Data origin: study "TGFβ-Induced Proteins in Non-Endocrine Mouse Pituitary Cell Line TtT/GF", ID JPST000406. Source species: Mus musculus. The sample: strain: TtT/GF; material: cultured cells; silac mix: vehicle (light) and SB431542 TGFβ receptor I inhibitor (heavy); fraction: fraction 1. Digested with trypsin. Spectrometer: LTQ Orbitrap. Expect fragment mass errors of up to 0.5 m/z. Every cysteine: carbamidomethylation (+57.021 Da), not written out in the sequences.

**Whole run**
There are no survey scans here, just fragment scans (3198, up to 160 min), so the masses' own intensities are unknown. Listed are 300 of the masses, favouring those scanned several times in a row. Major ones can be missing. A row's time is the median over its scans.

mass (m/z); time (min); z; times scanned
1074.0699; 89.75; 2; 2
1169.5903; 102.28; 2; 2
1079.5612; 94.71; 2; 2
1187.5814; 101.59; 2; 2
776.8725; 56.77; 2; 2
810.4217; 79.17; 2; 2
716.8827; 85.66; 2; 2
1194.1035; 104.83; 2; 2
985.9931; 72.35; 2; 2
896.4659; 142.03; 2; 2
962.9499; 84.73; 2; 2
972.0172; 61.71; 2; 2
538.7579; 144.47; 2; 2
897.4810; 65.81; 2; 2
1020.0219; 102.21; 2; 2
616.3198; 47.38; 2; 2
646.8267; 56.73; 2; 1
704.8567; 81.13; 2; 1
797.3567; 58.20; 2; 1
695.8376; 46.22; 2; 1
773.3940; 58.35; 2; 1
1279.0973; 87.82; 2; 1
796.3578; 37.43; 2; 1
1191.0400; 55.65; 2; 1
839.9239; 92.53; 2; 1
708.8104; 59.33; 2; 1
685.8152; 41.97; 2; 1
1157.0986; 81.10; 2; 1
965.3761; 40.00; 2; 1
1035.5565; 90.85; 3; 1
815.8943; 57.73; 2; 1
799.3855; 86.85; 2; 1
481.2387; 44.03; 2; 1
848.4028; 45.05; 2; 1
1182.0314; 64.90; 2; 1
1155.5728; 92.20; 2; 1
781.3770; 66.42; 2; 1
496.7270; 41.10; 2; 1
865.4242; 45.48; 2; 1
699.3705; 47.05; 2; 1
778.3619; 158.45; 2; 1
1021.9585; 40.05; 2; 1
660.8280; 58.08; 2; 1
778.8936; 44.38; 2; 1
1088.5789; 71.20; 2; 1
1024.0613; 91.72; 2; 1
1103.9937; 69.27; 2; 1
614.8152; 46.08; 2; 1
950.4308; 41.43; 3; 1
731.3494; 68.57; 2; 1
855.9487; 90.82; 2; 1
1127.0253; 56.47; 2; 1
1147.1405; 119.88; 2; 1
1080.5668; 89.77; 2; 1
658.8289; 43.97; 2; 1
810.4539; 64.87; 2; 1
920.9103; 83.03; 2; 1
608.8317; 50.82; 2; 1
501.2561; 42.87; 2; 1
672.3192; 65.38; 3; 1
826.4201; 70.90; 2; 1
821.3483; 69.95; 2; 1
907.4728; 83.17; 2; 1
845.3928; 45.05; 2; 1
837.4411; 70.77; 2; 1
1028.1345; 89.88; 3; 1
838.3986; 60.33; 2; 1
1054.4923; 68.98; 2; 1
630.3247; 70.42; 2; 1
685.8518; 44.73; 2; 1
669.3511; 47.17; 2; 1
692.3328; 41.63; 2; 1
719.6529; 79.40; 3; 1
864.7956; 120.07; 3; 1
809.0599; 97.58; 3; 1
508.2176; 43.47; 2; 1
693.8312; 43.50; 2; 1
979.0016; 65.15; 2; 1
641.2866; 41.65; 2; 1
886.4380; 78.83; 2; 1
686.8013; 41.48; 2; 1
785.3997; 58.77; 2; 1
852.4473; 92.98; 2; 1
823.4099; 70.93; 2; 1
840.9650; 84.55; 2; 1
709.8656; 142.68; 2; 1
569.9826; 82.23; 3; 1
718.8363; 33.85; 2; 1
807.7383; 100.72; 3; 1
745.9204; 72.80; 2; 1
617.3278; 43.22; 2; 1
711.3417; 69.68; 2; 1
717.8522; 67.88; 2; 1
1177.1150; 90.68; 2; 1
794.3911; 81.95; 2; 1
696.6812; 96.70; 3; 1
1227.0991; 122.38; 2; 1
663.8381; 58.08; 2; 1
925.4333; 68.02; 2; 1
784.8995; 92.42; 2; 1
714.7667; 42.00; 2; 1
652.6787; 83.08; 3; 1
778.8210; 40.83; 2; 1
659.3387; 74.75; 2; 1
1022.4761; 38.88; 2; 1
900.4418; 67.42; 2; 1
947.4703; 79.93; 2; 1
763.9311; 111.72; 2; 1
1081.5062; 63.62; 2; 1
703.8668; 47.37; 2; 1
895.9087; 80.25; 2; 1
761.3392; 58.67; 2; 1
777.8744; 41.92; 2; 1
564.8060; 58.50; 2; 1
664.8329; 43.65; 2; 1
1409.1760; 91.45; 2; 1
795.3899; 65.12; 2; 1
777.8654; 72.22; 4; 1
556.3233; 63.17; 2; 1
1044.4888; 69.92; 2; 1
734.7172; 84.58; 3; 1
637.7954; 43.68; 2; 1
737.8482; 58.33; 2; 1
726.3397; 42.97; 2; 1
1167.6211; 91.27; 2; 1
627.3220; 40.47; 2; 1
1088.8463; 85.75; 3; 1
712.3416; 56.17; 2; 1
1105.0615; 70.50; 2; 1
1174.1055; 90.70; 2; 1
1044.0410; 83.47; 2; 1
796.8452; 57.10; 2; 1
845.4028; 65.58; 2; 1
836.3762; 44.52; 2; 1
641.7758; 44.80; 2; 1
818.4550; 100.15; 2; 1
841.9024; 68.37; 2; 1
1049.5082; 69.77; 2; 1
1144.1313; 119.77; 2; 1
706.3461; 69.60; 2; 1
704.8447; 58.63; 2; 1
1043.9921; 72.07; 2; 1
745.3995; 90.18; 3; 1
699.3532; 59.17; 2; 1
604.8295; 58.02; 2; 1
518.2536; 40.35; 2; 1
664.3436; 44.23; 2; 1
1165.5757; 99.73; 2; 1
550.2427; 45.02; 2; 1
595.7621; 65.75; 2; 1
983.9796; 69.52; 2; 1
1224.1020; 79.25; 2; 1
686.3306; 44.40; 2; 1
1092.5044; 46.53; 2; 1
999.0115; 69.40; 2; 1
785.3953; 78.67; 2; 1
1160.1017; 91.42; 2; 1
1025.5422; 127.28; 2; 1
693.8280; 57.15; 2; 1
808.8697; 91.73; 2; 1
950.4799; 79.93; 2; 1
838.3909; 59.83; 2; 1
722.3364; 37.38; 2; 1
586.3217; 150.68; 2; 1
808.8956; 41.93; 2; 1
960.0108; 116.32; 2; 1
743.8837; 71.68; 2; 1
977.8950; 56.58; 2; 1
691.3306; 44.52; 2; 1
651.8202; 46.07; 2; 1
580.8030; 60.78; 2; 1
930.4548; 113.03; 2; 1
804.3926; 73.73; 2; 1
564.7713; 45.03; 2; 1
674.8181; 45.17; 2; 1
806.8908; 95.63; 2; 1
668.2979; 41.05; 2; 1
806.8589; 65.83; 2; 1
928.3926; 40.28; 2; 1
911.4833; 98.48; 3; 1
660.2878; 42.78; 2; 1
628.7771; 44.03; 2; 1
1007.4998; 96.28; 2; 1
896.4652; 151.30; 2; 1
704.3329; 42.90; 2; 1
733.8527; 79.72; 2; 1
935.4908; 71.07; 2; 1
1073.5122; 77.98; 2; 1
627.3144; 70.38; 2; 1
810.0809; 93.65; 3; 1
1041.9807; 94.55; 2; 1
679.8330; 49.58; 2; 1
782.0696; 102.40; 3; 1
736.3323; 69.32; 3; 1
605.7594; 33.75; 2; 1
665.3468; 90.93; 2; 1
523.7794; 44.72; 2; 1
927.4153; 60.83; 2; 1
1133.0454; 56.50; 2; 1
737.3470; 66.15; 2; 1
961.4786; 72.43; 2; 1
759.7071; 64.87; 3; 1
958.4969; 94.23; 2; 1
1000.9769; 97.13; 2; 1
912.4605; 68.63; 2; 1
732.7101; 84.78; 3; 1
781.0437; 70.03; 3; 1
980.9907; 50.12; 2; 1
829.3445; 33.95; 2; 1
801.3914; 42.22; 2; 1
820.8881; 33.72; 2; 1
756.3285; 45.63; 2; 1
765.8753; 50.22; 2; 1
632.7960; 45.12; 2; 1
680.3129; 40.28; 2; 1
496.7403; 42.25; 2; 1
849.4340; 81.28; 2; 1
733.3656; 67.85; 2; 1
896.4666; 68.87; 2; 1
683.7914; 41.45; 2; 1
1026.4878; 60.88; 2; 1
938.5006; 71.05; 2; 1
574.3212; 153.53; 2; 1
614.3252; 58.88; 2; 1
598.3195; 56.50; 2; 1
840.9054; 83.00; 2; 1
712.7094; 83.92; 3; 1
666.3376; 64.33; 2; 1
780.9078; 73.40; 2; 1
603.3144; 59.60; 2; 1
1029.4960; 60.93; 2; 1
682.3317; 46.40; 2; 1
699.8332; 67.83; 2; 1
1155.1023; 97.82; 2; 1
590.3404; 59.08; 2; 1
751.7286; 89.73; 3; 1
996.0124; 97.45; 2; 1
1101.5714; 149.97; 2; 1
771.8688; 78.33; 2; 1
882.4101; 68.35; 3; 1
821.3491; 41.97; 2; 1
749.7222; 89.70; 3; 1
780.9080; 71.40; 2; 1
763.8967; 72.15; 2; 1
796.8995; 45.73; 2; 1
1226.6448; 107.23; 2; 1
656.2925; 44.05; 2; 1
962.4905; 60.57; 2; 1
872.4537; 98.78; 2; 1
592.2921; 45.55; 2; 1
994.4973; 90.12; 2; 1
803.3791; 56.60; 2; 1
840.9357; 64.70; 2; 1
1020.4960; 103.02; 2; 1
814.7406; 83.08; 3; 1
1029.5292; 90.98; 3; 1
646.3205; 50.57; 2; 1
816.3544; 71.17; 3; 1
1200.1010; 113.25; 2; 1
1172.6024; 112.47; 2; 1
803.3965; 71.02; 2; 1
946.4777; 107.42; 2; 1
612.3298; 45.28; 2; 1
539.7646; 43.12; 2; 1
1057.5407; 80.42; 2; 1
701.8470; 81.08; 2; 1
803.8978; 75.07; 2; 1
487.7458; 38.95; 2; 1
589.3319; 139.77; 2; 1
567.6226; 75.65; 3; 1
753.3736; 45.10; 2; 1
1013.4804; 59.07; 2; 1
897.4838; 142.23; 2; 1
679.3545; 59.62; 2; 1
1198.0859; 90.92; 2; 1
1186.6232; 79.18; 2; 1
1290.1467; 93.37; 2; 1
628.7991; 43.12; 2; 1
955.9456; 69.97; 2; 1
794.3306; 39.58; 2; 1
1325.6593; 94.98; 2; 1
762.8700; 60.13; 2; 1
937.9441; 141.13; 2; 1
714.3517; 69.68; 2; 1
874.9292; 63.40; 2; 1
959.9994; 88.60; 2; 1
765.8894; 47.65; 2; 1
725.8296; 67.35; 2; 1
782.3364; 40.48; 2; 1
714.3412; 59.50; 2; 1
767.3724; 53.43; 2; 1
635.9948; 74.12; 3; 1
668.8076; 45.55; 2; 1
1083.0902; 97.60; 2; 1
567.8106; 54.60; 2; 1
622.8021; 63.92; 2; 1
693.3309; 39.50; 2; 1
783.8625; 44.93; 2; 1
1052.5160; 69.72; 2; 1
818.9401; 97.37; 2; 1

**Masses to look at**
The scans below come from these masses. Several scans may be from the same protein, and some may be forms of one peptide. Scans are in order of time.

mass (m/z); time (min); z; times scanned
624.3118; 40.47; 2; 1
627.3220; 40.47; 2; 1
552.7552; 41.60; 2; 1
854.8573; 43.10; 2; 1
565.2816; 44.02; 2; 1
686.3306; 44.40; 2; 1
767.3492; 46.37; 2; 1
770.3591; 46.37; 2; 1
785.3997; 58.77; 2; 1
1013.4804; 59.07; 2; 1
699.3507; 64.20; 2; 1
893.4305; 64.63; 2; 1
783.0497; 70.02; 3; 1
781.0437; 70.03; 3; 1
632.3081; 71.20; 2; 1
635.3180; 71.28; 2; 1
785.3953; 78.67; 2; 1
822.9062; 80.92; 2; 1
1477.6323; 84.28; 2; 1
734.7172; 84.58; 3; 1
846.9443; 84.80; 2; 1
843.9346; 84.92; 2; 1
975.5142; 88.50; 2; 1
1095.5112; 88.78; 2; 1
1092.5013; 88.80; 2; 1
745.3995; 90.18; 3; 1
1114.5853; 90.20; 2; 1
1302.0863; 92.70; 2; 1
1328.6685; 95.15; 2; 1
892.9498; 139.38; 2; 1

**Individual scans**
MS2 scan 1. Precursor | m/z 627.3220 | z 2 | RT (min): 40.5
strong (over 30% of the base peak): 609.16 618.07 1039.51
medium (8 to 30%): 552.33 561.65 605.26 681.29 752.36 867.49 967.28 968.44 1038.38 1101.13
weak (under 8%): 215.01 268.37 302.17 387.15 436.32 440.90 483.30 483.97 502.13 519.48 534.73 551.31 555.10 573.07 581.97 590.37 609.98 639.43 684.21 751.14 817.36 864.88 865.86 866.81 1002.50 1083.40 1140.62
Rank 1: ITATDAEDQGVK[+6.0201]
Confidence in the match: 0.99
Protein: Ran-binding protein 3 (Ranbp3, Q9CT10)
Labelled peaks: b(2) 215.01 | b(4) 387.15 | b(5) 502.13 | y(5) 552.33 | y(11)-H2O++ 561.65 | b(6) 573.07 | precursor-H2O++ 618.07 | y(6) 681.29 | b(7)-H2O 684.21 | y(7) 752.36 | b(8) 817.36 | y(8) 867.49 | y(9) 968.44 | b(10) 1002.50 | y(10) 1039.51 | b(11)-H2O 1083.40 | y(11) 1140.62

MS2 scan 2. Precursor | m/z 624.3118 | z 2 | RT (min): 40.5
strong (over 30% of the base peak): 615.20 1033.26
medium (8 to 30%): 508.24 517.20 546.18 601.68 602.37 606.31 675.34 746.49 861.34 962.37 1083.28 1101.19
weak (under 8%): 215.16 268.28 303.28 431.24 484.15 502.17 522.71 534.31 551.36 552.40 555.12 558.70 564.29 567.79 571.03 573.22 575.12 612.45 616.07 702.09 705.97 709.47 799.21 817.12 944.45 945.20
Against scan 1, the neutral mass is about 6.02 Da lighter. Shared peaks include scan 1's b(2), b(5), b(6) and b(8). Moved by the same mass: that scan's y(5) to 546.18, y(6) to 675.34, y(7) to 746.49, y(8) to 861.34, y(9) to 962.37.
Rank 1: ITATDAEDQGVK
Confidence in the match: 0.99
Protein: Ran-binding protein 3 (Ranbp3, Q9CT10)
Labelled peaks: b(2) 215.16 | b(3)-H2O 268.28 | y(3) 303.28 | y(4) 431.24 | b(5)-H2O 484.15 | b(5) 502.17 | y(10)-H2O++ 508.24 | y(10)++ 517.20 | y(5) 546.18 | b(6)-H2O 555.12 | y(11)++ 567.79 | b(6) 573.22 | precursor-H2O++ 615.20 | y(6) 675.34 | b(7) 702.09 | y(7) 746.49 | b(8)-H2O 799.21 | b(8) 817.12 | y(8) 861.34 | y(9)-H2O 944.45 | y(9) 962.37 | y(10) 1033.26 | b(11)-H2O 1083.28 | b(11) 1101.19

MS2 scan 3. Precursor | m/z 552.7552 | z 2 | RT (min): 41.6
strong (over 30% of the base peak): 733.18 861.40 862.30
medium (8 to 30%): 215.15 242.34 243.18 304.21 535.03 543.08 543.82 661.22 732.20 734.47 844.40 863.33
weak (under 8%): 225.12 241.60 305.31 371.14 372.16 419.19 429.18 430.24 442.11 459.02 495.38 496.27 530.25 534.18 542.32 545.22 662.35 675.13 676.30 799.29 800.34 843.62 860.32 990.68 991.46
Rank 1: LEEGMDNYK[+6.0201]
Confidence in the match: 0.99
Protein: Glutathione S-transferase omega-1 (Gsto1, O09131)
Labelled peaks: a(2) 215.15 | b(2)-H2O 225.12 | b(2) 243.18 | b(3) 372.16 | b(4) 429.18 | y(3) 430.24 | b(5)-H2O 542.32 | precursor-H2O++ 543.82 | y(4) 545.22 | b(6) 675.13 | y(5) 676.30 | y(6) 733.18 | y(7)-H2O 844.40 | y(7) 862.30 | y(7) 13C 863.33 | y(8) 991.46

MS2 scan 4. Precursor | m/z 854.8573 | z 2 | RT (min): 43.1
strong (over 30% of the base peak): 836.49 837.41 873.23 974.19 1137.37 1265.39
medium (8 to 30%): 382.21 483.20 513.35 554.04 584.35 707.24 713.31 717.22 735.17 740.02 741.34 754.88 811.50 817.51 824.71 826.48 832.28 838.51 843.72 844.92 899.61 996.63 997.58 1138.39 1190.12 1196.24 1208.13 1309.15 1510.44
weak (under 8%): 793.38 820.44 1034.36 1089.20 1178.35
Rank 1: EADQGAYTCEAMNSR[+6.0201]
Confidence in the match: 0.99
Protein: Basement membrane-specific heparan sulfate proteoglycan core protein (Hspg2, Q05793)
Labelled peaks: y(3) 382.21 | b(5)-H2O 483.20 | y(4) 513.35 | b(6)-H2O 554.04 | y(5) 584.35 | a(7) 707.24 | y(6) 713.31 | b(7)-H2O 717.22 | b(7) 735.17 | y(13)++ 754.88 | b(8) 836.49 | b(8) 13C 837.41 | y(7) 873.23 | y(8) 974.19 | y(9) 1137.37 | y(9) 13C 1138.39 | b(11)-H2O 1178.35 | b(11) 1196.24 | y(11) 1265.39 | b(14)-H2O 1510.44

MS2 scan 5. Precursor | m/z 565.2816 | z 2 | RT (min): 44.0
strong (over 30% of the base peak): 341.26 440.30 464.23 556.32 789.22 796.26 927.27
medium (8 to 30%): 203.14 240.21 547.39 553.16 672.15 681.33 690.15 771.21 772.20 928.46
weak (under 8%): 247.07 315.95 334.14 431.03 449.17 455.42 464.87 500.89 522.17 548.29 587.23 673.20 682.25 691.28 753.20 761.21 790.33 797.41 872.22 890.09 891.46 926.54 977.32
Rank 1: SDMDQIVTSK[+6.0201]
Confidence in the match: 0.99
Protein: Protein Niban 1 (Niban1, Q3UW53)
Labelled peaks: b(2) 203.14 | y(2) 240.21 | b(3)-H2O 315.95 | b(3) 334.14 | y(3) or y(6)++ 341.26 | b(4)-H2O 431.03 | y(4) 440.30 | b(4) 449.17 | y(8)++ 464.23 | y(5) 553.16 | precursor-H2O++ 556.32 | b(6)-H2O 672.15 | y(6) 681.33 | y(6) 13C 682.25 | b(6) 690.15 | b(6) 13C 691.28 | a(7) 761.21 | b(7)-H2O 771.21 | b(7) 789.22 | b(7) 13C 790.33 | y(7) 796.26 | y(7) 13C 797.41 | b(8)-H2O 872.22 | b(8) 890.09 | y(8) 927.27 | y(8) 13C 928.46 | b(9) 977.32

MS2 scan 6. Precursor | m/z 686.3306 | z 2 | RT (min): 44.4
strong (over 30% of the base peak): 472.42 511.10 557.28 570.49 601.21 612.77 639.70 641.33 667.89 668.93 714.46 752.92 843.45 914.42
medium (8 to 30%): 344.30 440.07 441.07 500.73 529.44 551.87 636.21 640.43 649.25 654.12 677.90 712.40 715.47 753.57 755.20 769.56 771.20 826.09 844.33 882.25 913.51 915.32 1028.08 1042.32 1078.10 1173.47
Rank 1: EEAQAEIEQYR[+6.0201]
Confidence in the match: 0.99
Protein: V-type proton ATPase subunit G 1 (Atp6v1g1, Q9CR51)
Labelled peaks: y(2) 344.30 | b(4)-H2O 440.07 | y(3) 472.42 | b(5)-H2O 511.10 | y(9)++ 557.28 | y(4) 601.21 | y(5) 714.46 | y(5) 13C 715.47 | b(7) 771.20 | y(6) 843.45 | y(6) 13C 844.33 | b(8)-H2O 882.25 | y(7) 914.42 | y(7) 13C 915.32 | y(8) 1042.32 | b(10)-H2O 1173.47

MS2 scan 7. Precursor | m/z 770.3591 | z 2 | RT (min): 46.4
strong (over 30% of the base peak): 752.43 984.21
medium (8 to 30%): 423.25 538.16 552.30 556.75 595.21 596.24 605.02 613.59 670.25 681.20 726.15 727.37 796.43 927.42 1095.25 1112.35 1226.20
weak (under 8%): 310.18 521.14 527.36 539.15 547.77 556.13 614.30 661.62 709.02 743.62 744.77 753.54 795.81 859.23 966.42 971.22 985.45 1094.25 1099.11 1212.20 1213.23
Rank 1: EAINQGMDEELER[+6.0201]
Confidence in the match: 0.99
Protein: Pyruvate dehydrogenase E1 component subunit beta, mitochondrial (Pdhb, Q9D051)
Labelled peaks: y(2) 310.18 | y(3) 423.25 | b(5)-H2O 538.16 | y(9)-H2O++ 547.77 | y(4) 552.30 | b(5) 556.13 | y(9)++ 556.75 | b(6)-H2O 595.21 | b(6)-NH3 596.24 | y(10)-H2O++ 605.02 | y(11)++ 670.25 | y(5) 681.20 | b(7)-H2O 726.15 | y(6) 796.43 | b(8) 859.23 | y(7) 927.42 | y(8)-H2O 966.42 | b(9)-NH3 971.22 | y(8) 984.21 | y(9) 1112.35

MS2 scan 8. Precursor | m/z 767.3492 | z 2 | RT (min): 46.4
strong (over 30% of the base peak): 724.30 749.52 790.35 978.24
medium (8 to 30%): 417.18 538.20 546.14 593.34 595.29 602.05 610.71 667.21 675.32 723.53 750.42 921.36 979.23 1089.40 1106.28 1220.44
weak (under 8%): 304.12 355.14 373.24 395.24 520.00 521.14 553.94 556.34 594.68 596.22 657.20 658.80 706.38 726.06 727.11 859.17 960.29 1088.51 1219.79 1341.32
Compared with scan 7, the neutral mass is about 6.02 Da lighter. The peaks in common include scan 7's b(5) and b(8). Shifted by that mass: scan 7's y(2) to 304.12, y(3) to 417.18, y(4) to 546.14, y(5) to 675.32, y(6) to 790.35.
Rank 1: EAINQGMDEELER
Confidence in the match: 0.99
Protein: Pyruvate dehydrogenase E1 component subunit beta, mitochondrial (Pdhb, Q9D051)
Labelled peaks: y(2) 304.12 | y(3) 417.18 | b(5)-H2O 538.20 | y(4) 546.14 | y(9)++ 553.94 | b(5) 556.34 | b(6)-H2O 595.29 | y(10)++ 610.71 | y(5)-H2O 657.20 | y(11)++ 667.21 | y(5) 675.32 | y(6) 790.35 | b(8) 859.17 | y(7) 921.36 | y(8) 978.24 | y(8) 13C 979.23 | y(9)-H2O 1088.51 | y(9)-NH3 or a(10) 1089.40 | y(9) 1106.28 | y(10) 1220.44 | b(12)-H2O 1341.32

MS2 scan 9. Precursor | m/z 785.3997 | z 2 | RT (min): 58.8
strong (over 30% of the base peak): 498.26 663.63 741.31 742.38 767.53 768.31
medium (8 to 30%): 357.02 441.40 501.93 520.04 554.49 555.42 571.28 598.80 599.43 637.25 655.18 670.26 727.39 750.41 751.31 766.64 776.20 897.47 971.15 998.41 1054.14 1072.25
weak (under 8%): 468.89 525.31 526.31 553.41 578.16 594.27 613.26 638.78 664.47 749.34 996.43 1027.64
Rank 1: ELDESVLGQTGPYR[+6.0201]
Confidence in the match: 0.99
Protein: Mitochondrial import inner membrane translocase subunit TIM44 (Timm44, O35857)
Labelled peaks: y(3) 441.40 | y(4) 498.26 | y(5) 599.43 | b(6)-H2O 655.18 | y(6) 727.39 | b(7)-H2O 768.31 | precursor-H2O++ 776.20 | y(8) 897.47 | y(9) 996.43

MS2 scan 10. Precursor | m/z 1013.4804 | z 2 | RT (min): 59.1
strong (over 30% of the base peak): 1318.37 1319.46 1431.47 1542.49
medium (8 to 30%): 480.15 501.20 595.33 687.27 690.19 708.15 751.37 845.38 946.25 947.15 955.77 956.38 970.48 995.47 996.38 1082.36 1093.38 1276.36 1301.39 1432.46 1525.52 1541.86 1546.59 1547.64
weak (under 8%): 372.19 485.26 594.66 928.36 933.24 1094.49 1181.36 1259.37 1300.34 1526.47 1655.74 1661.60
Rank 1: DK[+6.0201]DDDLPQFTSAGESFNK[+6.0201]
Confidence in the match: 0.99
Protein: Cytosol aminopeptidase (Lap3, Q9CPY7)
Labelled peaks: b(4) 480.15 | y(4) 501.20 | b(5) 595.33 | y(6) 687.27 | b(6)-H2O 690.19 | b(6) 708.15 | y(8) 845.38 | y(9)-H2O 928.36 | b(8) 933.24 | y(9) 946.25 | y(9) 13C 947.15 | y(17)++ 955.77 | y(10) 1093.38 | y(10) 13C 1094.49 | b(10) 1181.36 | y(12)-H2O 1300.34 | y(12)-NH3 1301.39 | y(12) 1318.37 | y(12) 13C 1319.46 | y(13) 1431.47 | y(13) 13C 1432.46 | b(14) 1525.52 | b(14) 13C 1526.47 | y(14) 1546.59 | y(14) 13C 1547.64 | y(15) 1661.60

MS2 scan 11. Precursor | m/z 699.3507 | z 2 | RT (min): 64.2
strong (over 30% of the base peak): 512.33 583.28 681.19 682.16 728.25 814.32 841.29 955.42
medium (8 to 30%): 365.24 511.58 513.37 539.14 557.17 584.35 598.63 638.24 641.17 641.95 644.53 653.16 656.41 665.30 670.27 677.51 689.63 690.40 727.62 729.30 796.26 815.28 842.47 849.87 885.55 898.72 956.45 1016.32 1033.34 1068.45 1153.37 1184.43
Rank 1: VNDDLISEFPDK[+6.0201]
Confidence in the match: 0.99
Protein: Disks large homolog 1 (Dlg1, Q811D0)
Labelled peaks: y(3) 365.24 | y(4) 512.33 | y(4) 13C 513.37 | b(5)-H2O 539.14 | b(5) 557.17 | y(5) 641.17 | b(6)-NH3 653.16 | b(6) 670.27 | precursor-H2O++ 690.40 | y(6) 728.25 | y(6) 13C 729.30 | y(7) 841.29 | y(7) 13C 842.47 | b(9)-NH3 1016.32 | b(9) 1033.34 | y(10) 1184.43

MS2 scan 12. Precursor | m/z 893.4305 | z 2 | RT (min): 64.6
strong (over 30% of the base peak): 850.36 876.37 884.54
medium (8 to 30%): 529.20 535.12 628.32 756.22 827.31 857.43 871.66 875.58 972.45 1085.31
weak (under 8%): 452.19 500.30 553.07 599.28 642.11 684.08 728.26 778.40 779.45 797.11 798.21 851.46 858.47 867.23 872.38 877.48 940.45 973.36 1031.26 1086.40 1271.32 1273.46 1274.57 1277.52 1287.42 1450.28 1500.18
Rank 1: QPEGTGMIDEEFTVAR[+6.0201]
Confidence in the match: 0.90
Protein: Kinesin-1 heavy chain (Kif5b, Q61768)
Labelled peaks: y(4) 452.19 | b(6)-NH3 553.07 | y(5) 599.28 | y(11)-H2O++ 628.32 | b(7)-NH3 684.08 | y(6) 728.26 | y(7) 857.43 | y(7) 13C 858.47 | precursor-H2O++ 884.54 | y(8) 972.45 | y(8) 13C 973.36 | y(9) 1085.31 | y(9) 13C 1086.40 | y(11) 1273.46 | y(11) 13C 1274.57

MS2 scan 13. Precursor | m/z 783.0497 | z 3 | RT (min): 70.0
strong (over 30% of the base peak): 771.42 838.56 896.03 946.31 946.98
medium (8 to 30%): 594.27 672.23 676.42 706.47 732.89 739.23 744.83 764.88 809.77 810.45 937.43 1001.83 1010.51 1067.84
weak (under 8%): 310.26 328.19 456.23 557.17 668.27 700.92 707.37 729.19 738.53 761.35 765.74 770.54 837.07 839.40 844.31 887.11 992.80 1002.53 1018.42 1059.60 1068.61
Rank 1: DPDQTDGPGLGYLSSHIANVER[+6.0201]
Confidence in the match: 0.99
Protein: Gelsolin (Gsn, P13020)
Labelled peaks: y(2) 310.26 | b(3) 328.19 | b(4) 456.23 | b(5) 557.17 | y(5) 594.27 | b(6) 672.23 | y(12)++ 676.42 | b(7) 729.19 | y(13)++ 732.89 | y(21)+++ 744.83 | y(14)++ 761.35 | y(15)++ 809.77 | y(16)++ 838.56 | y(7) 844.31 | y(17)++ 896.03 | y(18)-H2O++ 937.43 | y(18)++ 946.31 | y(19)++ or b(20)-H2O++ 1010.51 | y(9) 1018.42 | y(20)++ 1067.84

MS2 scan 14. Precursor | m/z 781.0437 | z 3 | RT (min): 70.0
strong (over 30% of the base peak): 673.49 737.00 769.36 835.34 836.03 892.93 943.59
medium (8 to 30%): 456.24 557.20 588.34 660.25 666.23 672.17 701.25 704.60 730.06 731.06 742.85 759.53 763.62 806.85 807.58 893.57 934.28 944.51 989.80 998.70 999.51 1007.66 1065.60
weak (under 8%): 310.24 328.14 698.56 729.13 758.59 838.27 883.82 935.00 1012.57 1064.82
Relative to scan 13, this peptide measures about 6.02 Da lighter. The peaks in common include that scan's b(3), b(4), b(5), b(6) and b(7). Moved by the same mass, divided by the ion's charge: scan 13's y(5) to 588.34, y(7) to 838.27, y(9) to 1012.57, y(12)++ to 673.49, y(13)++ to 730.06.
Rank 1: DPDQTDGPGLGYLSSHIANVER
Confidence in the match: 0.99
Protein: Gelsolin (Gsn, P13020)
Labelled peaks: b(3)-H2O 310.24 | b(3) 328.14 | b(4) 456.24 | b(5) 557.20 | y(5) 588.34 | b(6) 672.17 | y(12)++ 673.49 | y(6) or a(7) 701.25 | b(7) 729.13 | y(13)++ 730.06 | y(21)+++ 742.85 | y(14)++ 758.59 | y(15)++ 806.85 | y(16)++ 835.34 | y(7) 838.27 | y(17)-H2O++ 883.82 | y(17)++ 892.93 | y(18)++ 943.59 | y(19)-H2O++ 998.70 | y(19)++ 1007.66 | y(9) 1012.57

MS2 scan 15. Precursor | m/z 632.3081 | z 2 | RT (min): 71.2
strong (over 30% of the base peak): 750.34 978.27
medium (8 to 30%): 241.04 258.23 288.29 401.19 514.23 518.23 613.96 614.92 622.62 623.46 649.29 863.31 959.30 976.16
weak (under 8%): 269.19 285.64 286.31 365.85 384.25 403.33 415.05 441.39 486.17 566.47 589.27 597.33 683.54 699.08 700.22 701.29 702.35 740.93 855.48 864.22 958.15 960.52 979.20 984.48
Rank 1: WVDLTMDDIR
Confidence in the match: 0.99
Protein: Phosphatidylinositol transfer protein alpha isoform (Pitpna, P53810)
Labelled peaks: a(2) 258.23 | b(2) 286.31 | y(2) 288.29 | b(3) 401.19 | y(3) 403.33 | a(4) 486.17 | b(4) 514.23 | y(4) 518.23 | b(5)-H2O 597.33 | precursor-H2O++ 623.46 | y(5) 649.29 | y(6) 750.34 | y(7) 863.31 | y(7) 13C 864.22 | b(8) 976.16 | y(8) 978.27 | y(8) 13C 979.20

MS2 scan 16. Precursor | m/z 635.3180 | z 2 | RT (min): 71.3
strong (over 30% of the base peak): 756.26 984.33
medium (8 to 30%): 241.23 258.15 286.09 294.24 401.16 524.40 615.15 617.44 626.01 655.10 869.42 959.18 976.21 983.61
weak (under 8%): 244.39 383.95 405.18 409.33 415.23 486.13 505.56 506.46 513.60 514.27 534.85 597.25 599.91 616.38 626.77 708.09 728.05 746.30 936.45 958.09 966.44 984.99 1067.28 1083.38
Relative to scan 15, the neutral mass is about 6.02 Da heavier. The peaks in common include that scan's b(2), b(3), b(4) and b(8). Moved by the same mass: scan 15's y(2) to 294.24, y(3) to 409.33, y(4) to 524.40, y(5) to 655.10, y(6) to 756.26.
Rank 1: WVDLTMDDIR[+6.0201]
Confidence in the match: 0.99
Protein: Phosphatidylinositol transfer protein alpha isoform (Pitpna, P53810)
Labelled peaks: a(2) 258.15 | b(2) 286.09 | y(2) 294.24 | b(3) 401.16 | y(3) 409.33 | a(4) 486.13 | b(4) 514.27 | y(4) 524.40 | b(5)-H2O 597.25 | b(5) 615.15 | precursor-H2O++ 626.01 | y(5) 655.10 | b(6) 746.30 | y(6) 756.26 | y(7) 869.42 | y(8)-H2O 966.44 | b(8) 976.21 | y(8) 984.33 | y(9) 1083.38

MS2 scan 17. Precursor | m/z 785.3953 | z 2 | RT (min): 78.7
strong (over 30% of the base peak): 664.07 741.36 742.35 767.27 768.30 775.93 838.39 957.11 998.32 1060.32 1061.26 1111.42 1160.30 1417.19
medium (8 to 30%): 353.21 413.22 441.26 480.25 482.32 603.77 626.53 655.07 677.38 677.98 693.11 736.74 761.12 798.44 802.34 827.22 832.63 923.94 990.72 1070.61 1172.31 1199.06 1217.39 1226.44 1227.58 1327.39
Rank 1: EITDLCNELESLK[+6.0201]
Confidence in the match: 0.99
Protein: Kinectin (Ktn1, Q61595)
Labelled peaks: y(3) 353.21 | y(4) 482.32 | y(11)++ 664.07 | precursor-H2O++ 775.93 | y(7) 838.39 | y(8) 998.32 | y(9) 1111.42 | b(10) 1217.39 | y(10) 1226.44 | y(10) 13C 1227.58 | y(11) 1327.39

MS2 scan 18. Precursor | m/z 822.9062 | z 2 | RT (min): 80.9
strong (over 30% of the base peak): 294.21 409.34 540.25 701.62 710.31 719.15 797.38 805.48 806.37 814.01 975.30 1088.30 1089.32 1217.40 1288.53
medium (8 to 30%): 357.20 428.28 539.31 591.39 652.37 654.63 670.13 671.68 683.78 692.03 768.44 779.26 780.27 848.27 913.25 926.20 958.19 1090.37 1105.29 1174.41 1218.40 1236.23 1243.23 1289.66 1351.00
Rank 1: DQLAQYESGLMDLR[+6.0201]
Confidence in the match: 0.99
Protein: Laminin subunit alpha-5 (Lama5, Q61001)
Labelled peaks: y(2) 294.21 | b(3) 357.20 | y(3) 409.34 | b(4) 428.28 | b(5)-NH3 539.31 | y(4) 540.25 | y(12)++ 701.62 | y(6) 710.31 | b(6) 719.15 | y(7)-H2O 779.26 | y(7)-NH3 780.27 | y(7) 797.38 | precursor-H2O++ 814.01 | b(7) 848.27 | y(8) 926.20 | b(9)-NH3 975.30 | y(9) 1089.32 | y(9) 13C 1090.37 | b(10) 1105.29 | y(10) 1217.40 | b(11) 1236.23 | y(11) 1288.53 | y(11) 13C 1289.66

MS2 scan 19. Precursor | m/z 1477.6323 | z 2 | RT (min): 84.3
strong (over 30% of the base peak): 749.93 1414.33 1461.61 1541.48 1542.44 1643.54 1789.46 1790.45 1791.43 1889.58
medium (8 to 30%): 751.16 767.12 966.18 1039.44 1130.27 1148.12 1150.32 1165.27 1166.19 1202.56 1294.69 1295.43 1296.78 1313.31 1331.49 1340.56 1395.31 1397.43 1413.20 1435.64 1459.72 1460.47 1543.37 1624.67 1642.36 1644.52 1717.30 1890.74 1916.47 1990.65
Rank 1: CDYDNVPTTVFTPLEYGCCGLSEEK
Confidence in the match: 0.90
Protein: Thioredoxin reductase 1, cytoplasmic (Txnrd1, Q9JMH6)
Labelled peaks: b(6)-NH3 749.93 | b(6) 767.12 | y(9) 1039.44 | b(10)-NH3 1148.12 | b(10) 1165.27 | b(10) 13C 1166.19 | y(10) 1202.56 | b(11)-NH3 1295.43 | y(11)-H2O 1313.31 | y(11) 1331.49 | b(12)-H2O 1395.31 | y(24)++ 1397.43 | b(12) 1413.20 | y(13) 1541.48 | y(14)-H2O 1624.67 | y(14) 1642.36 | y(15) 1789.46

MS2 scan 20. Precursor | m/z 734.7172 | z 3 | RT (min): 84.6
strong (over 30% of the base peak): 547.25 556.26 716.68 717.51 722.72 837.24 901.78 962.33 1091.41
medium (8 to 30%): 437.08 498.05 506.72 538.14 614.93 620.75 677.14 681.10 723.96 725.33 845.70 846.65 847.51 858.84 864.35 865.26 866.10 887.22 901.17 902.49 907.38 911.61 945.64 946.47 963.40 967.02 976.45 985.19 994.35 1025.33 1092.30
Rank 1: QILVGDIGDTVEDPYTSFVK[+6.0201]
Confidence in the match: 0.90
Protein: Cofilin-2 (Cfl2, P45591)
Labelled peaks: b(10)++ 506.72 | b(11)-H2O++ 547.25 | b(11)++ 556.26 | b(12)++ 620.75 | y(15)++ 846.65 | y(7) 847.51 | b(16)++ 858.84 | b(17)++ 902.49 | y(8) 962.33 | y(8) 13C 963.40 | b(18)-H2O++ 967.02 | b(19)++ 1025.33 | y(9) 1091.41 | y(9) 13C 1092.30

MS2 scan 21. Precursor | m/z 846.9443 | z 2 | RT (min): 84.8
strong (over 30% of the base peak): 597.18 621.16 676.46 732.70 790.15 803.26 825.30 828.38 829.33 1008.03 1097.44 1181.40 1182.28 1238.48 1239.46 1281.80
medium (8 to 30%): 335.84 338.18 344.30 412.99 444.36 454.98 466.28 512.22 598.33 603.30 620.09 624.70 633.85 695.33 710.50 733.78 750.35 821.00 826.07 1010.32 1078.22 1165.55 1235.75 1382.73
Rank 1: DLLLGPCVDLPMTSR[+6.0201]
Confidence in the match: 0.99
Protein: Rho guanine nucleotide exchange factor 2 (Arhgef2, Q60875)
Labelled peaks: y(7)++ 412.99 | b(5) 512.22 | y(5) 597.18 | y(5) 13C 598.33 | y(12)++ 676.46 | y(13)++ 732.70 | y(7) 825.30 | a(11) 1165.55 | y(10) 1181.40 | y(10) 13C 1182.28 | y(11) 1238.48 | y(11) 13C 1239.46

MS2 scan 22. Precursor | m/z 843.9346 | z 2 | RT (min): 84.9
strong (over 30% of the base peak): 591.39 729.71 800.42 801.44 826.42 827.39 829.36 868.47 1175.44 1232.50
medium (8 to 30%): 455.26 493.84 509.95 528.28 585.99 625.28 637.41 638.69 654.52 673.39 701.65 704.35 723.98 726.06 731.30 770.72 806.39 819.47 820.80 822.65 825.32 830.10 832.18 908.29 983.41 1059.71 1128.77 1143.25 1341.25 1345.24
Against scan 21, the neutral mass is about 6.02 Da lighter. Shifted by that mass, divided by the ion's charge: scan 21's y(5) to 591.39, y(7) to 819.47, y(10) to 1175.44, y(11) to 1232.50, y(12)++ to 673.39.
Rank 1: DLLLGPCVDLPMTSR
Confidence in the match: 0.99
Protein: Rho guanine nucleotide exchange factor 2 (Arhgef2, Q60875)
Labelled peaks: b(4) 455.26 | y(5) 591.39 | y(12)++ 673.39 | y(6) 704.35 | y(13)++ 729.71 | y(7) 819.47 | b(8) 868.47 | b(9) 983.41 | y(10) 1175.44 | y(11) 1232.50

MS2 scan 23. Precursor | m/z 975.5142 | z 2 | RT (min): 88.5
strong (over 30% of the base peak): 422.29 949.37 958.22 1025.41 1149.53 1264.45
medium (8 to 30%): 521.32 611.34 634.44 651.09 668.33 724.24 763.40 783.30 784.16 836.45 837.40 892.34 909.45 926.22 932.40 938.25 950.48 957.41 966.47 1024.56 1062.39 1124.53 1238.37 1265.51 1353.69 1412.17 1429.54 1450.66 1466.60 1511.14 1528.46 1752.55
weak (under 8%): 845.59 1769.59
Rank 1: QLEESVDSLGEELVQLR[+6.0201]
Confidence in the match: 0.99
Protein: Kinesin-1 heavy chain (Kif5b, Q61768)
Labelled peaks: y(3) 422.29 | y(4) 521.32 | y(5) 634.44 | b(6)-H2O 668.33 | y(6) 763.40 | b(7)-H2O 783.30 | y(15)-H2O++ 845.59 | y(7) 892.34 | y(8)-NH3 932.40 | y(8) 949.37 | y(8) 13C 950.48 | precursor-H2O++ 966.47 | y(9) 1062.39 | y(10) 1149.53 | y(11) 1264.45 | y(11) 13C 1265.51 | b(13) 1429.54 | y(13) 1450.66 | b(14) 1528.46 | b(16) 1769.59

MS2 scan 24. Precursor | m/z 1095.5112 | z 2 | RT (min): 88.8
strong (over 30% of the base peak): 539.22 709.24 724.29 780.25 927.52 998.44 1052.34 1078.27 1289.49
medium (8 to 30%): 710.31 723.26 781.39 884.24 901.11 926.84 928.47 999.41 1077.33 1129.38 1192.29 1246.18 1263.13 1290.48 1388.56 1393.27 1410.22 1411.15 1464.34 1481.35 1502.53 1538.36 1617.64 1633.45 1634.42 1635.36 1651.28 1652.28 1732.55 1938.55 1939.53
Rank 1: ICALDDNVCMAFAGLTADAR[+6.0201]
Confidence in the match: 0.99
Protein: Proteasome subunit alpha type-7 (Psma7, Q9Z2U0)
Labelled peaks: y(5) 539.22 | y(7) 709.24 | y(7) 13C 710.31 | y(8) 780.25 | y(8) 13C 781.39 | b(8)-NH3 884.24 | b(8) 901.11 | y(9) 927.52 | y(9) 13C 928.47 | y(10) 998.44 | y(10) 13C 999.41 | y(11) 1129.38 | b(10) 1192.29 | b(11)-NH3 1246.18 | b(11) 1263.13 | y(12) 1289.49 | y(12) 13C 1290.48 | y(13) 1388.56 | b(12)-NH3 1393.27 | b(12) 1410.22 | b(12) 13C 1411.15 | b(13)-NH3 1464.34 | b(13) 1481.35 | y(14) 1502.53 | b(14) 1538.36 | y(15) 1617.64 | b(15)-H2O 1633.45 | b(15)-NH3 1634.42 | b(15)-NH3 13C 1635.36 | y(16) 1732.55 | b(18) 1938.55 | b(18) 13C 1939.53

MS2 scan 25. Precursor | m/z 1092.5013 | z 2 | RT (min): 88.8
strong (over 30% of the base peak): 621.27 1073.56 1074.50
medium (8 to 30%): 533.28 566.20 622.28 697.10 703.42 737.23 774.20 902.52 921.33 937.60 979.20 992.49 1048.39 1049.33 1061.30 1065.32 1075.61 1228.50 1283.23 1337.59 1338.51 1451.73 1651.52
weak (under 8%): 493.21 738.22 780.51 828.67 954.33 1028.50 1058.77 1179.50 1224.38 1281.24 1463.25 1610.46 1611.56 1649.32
Relative to scan 24, the neutral mass is about 6.02 Da lighter. Moved by the same mass: scan 24's y(5) to 533.28, y(7) to 703.42, y(9) to 921.33, y(10) to 992.49, y(12) to 1283.23.
Rank 1: ICALDDNVCMAFAGLTADAR
Confidence in the match: 0.90
Protein: Proteasome subunit alpha type-7 (Psma7, Q9Z2U0)
Labelled peaks: y(5) 533.28 | y(7) 703.42 | y(8) or a(7) 774.20 | y(9) 921.33 | y(10) 992.49 | b(9) 1061.30 | y(12) 1283.23 | b(15) 1651.52

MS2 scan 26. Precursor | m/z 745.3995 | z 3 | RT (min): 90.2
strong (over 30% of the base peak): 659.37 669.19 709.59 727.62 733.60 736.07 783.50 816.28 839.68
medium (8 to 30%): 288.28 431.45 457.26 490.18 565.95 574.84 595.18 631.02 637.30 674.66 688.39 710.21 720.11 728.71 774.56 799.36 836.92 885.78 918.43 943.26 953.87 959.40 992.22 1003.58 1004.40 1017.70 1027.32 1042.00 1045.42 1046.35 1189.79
Rank 1: DIVEVLFTQPNVELNQQNK[+6.0201]
Confidence in the match: 0.99
Protein: Osteoclast-stimulating factor 1 (Ostf1, Q62422)
Labelled peaks: b(4) 457.26 | y(10)++ 595.18 | y(5) 637.30 | y(11)++ 659.37 | b(6) 669.19 | y(12)++ 709.59 | y(13)++ 783.50 | b(14)++ 799.36 | b(7) 816.28 | y(14)++ 839.68 | y(16)++ 953.87 | y(17)++ 1003.58 | b(9)-H2O 1027.32 | b(18)++ 1042.00 | b(9) 1045.42

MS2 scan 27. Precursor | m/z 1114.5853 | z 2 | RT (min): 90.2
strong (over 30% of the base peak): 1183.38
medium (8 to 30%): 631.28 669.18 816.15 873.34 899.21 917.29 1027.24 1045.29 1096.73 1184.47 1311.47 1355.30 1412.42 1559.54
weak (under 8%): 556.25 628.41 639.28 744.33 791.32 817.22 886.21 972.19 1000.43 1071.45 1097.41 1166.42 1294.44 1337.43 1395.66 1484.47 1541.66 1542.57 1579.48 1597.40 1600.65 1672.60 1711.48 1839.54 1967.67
Relative to scan 26, the neutral mass is about 6.02 Da lighter. Recurring here: that scan's b(6), b(7) and b(9). Shifted by that mass, divided by the ion's charge: that scan's y(5) to 631.28, y(17)++ to 1000.43.
Rank 1: DIVEVLFTQPNVELNQQNK
Confidence in the match: 0.99
Protein: Osteoclast-stimulating factor 1 (Ostf1, Q62422)
Labelled peaks: b(5) 556.25 | y(5) 631.28 | b(6) 669.18 | y(6) 744.33 | b(7) 816.15 | b(7) 13C 817.22 | y(7) 873.34 | y(15)++ 886.21 | b(8)-H2O 899.21 | b(8) 917.29 | y(8) 972.19 | y(17)++ 1000.43 | b(9)-H2O 1027.24 | b(9) 1045.29 | y(10)-NH3 1166.42 | y(10) 1183.38 | y(10) 13C 1184.47 | y(11)-NH3 1294.44 | y(11) 1311.47 | b(12)-H2O 1337.43 | b(12) 1355.30 | y(12) 1412.42 | b(13) 1484.47 | y(13)-H2O 1541.66 | y(13)-NH3 1542.57 | y(13) 1559.54 | b(14)-H2O 1579.48 | b(14) 1597.40 | y(14) 1672.60 | b(15) 1711.48 | b(16) 1839.54 | b(17) 1967.67

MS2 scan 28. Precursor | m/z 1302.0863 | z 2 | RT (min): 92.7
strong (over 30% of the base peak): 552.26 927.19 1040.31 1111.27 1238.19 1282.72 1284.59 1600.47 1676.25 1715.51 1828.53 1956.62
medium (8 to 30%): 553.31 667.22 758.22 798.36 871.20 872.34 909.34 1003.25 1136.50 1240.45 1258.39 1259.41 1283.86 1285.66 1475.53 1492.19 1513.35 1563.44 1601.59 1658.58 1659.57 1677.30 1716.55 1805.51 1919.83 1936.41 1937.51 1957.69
Rank 1: MSNWQGAIDSCLEALEMDPSNTK[+6.0201]
Confidence in the match: 0.99
Protein: Peptidyl-prolyl cis-trans isomerase D (Ppid, Q9CR16)
Labelled peaks: y(5) 552.26 | y(5) 13C 553.31 | y(6) 667.22 | b(7)-NH3 758.22 | y(7) 798.36 | b(8)-NH3 871.20 | b(8)-NH3 13C 872.34 | y(8) 927.19 | b(9) 1003.25 | y(9) 1040.31 | y(10) 1111.27 | y(11) 1240.45 | b(13)-NH3 1475.53 | b(13) 1492.19 | y(13) 1513.35 | b(14) 1563.44 | y(14) 1600.47 | y(14) 13C 1601.59 | b(15)-H2O 1658.58 | b(15) 1676.25 | b(15) 13C 1677.30 | y(15) 1715.51 | y(15) 13C 1716.55 | b(16) 1805.51 | y(16) 1828.53 | b(17) 1936.41 | b(17) 13C 1937.51 | y(18) 1956.62 | y(18) 13C 1957.69

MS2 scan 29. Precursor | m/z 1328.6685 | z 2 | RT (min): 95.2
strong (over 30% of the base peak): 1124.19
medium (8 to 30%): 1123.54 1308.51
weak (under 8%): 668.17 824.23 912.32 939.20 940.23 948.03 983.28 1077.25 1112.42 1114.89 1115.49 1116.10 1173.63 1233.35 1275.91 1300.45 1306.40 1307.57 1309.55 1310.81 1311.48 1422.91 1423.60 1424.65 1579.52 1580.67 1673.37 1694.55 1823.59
Rank 1: FYVPPTQEDGVDPVEAFAQNVLSK[+6.0201]
Confidence in the match: 0.90
Protein: FACT complex subunit SSRP1 (Ssrp1, Q08943)
Labelled peaks: y(8) 912.32 | b(9) 1077.25 | y(10) 1112.42 | y(21)-H2O++ 1114.89 | y(21)++ 1124.19 | y(22)++ 1173.63 | b(11) 1233.35 | y(12) 1308.51 | y(12) 13C 1309.55 | y(13) 1423.60 | y(13) 13C 1424.65 | y(15) 1579.52 | y(15) 13C 1580.67

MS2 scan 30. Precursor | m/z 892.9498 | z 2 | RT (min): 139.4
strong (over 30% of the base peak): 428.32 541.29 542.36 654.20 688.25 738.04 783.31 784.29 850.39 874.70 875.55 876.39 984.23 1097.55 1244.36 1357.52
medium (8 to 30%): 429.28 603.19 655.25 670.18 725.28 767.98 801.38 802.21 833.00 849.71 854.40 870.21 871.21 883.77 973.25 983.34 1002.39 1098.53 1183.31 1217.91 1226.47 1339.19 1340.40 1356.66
Rank 1: no reliable match

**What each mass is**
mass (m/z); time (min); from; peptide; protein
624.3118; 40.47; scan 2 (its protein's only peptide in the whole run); ITATDAEDQGVK; Ranbp3 (rests on one peptide)
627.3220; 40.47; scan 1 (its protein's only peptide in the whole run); ITATDAEDQGVK[+6.0201]; Ranbp3 (rests on one peptide)
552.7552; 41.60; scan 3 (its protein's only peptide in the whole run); LEEGMDNYK[+6.0201]; Gsto1 (rests on one peptide)
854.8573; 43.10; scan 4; EADQGAYTCEAMNSR[+6.0201]; Hspg2
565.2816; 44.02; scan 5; SDMDQIVTSK[+6.0201]; Niban1
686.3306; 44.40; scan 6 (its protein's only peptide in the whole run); EEAQAEIEQYR[+6.0201]; Atp6v1g1 (rests on one peptide)
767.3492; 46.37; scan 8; EAINQGMDEELER; Pdhb
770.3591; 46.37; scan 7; EAINQGMDEELER[+6.0201]; Pdhb
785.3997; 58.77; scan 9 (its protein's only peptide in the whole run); ELDESVLGQTGPYR[+6.0201]; Timm44 (rests on one peptide)
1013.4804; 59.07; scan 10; DK[+6.0201]DDDLPQFTSAGESFNK[+6.0201]; Lap3
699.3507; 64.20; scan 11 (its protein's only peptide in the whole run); VNDDLISEFPDK[+6.0201]; Dlg1 (rests on one peptide)
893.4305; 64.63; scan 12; QPEGTGMIDEEFTVAR[+6.0201]; Kif5b
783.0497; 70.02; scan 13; DPDQTDGPGLGYLSSHIANVER[+6.0201]; Gsn
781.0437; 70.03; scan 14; DPDQTDGPGLGYLSSHIANVER; Gsn
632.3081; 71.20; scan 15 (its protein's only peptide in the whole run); WVDLTMDDIR; Pitpna (rests on one peptide)
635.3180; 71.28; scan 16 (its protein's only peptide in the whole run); WVDLTMDDIR[+6.0201]; Pitpna (rests on one peptide)
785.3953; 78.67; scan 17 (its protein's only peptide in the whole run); EITDLCNELESLK[+6.0201]; Ktn1 (rests on one peptide)
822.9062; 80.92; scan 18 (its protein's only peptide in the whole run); DQLAQYESGLMDLR[+6.0201]; Lama5 (rests on one peptide)
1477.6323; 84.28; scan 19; CDYDNVPTTVFTPLEYGCCGLSEEK; Txnrd1
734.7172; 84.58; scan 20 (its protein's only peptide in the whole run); QILVGDIGDTVEDPYTSFVK[+6.0201]; Cfl2 (rests on one peptide)
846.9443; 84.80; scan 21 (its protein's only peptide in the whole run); DLLLGPCVDLPMTSR[+6.0201]; Arhgef2 (rests on one peptide)
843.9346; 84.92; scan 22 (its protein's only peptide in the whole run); DLLLGPCVDLPMTSR; Arhgef2 (rests on one peptide)
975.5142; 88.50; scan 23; QLEESVDSLGEELVQLR[+6.0201]; Kif5b
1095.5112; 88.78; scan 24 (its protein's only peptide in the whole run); ICALDDNVCMAFAGLTADAR[+6.0201]; Psma7 (rests on one peptide)
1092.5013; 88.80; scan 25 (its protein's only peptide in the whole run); ICALDDNVCMAFAGLTADAR; Psma7 (rests on one peptide)
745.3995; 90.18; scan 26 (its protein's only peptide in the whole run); DIVEVLFTQPNVELNQQNK[+6.0201]; Ostf1 (rests on one peptide)
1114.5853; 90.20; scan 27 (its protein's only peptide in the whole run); DIVEVLFTQPNVELNQQNK; Ostf1 (rests on one peptide)
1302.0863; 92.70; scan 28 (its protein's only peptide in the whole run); MSNWQGAIDSCLEALEMDPSNTK[+6.0201]; Ppid (rests on one peptide)
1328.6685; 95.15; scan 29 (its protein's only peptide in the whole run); FYVPPTQEDGVDPVEAFAQNVLSK[+6.0201]; Ssrp1 (rests on one peptide)
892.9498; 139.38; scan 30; unlabelled; -

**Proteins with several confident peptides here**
- Scans 12 and 23: 2 peptides of Kinesin-1 heavy chain (Kif5b, Q61768). These scans cover residues 576-591 and 659-675 of its 963 residues.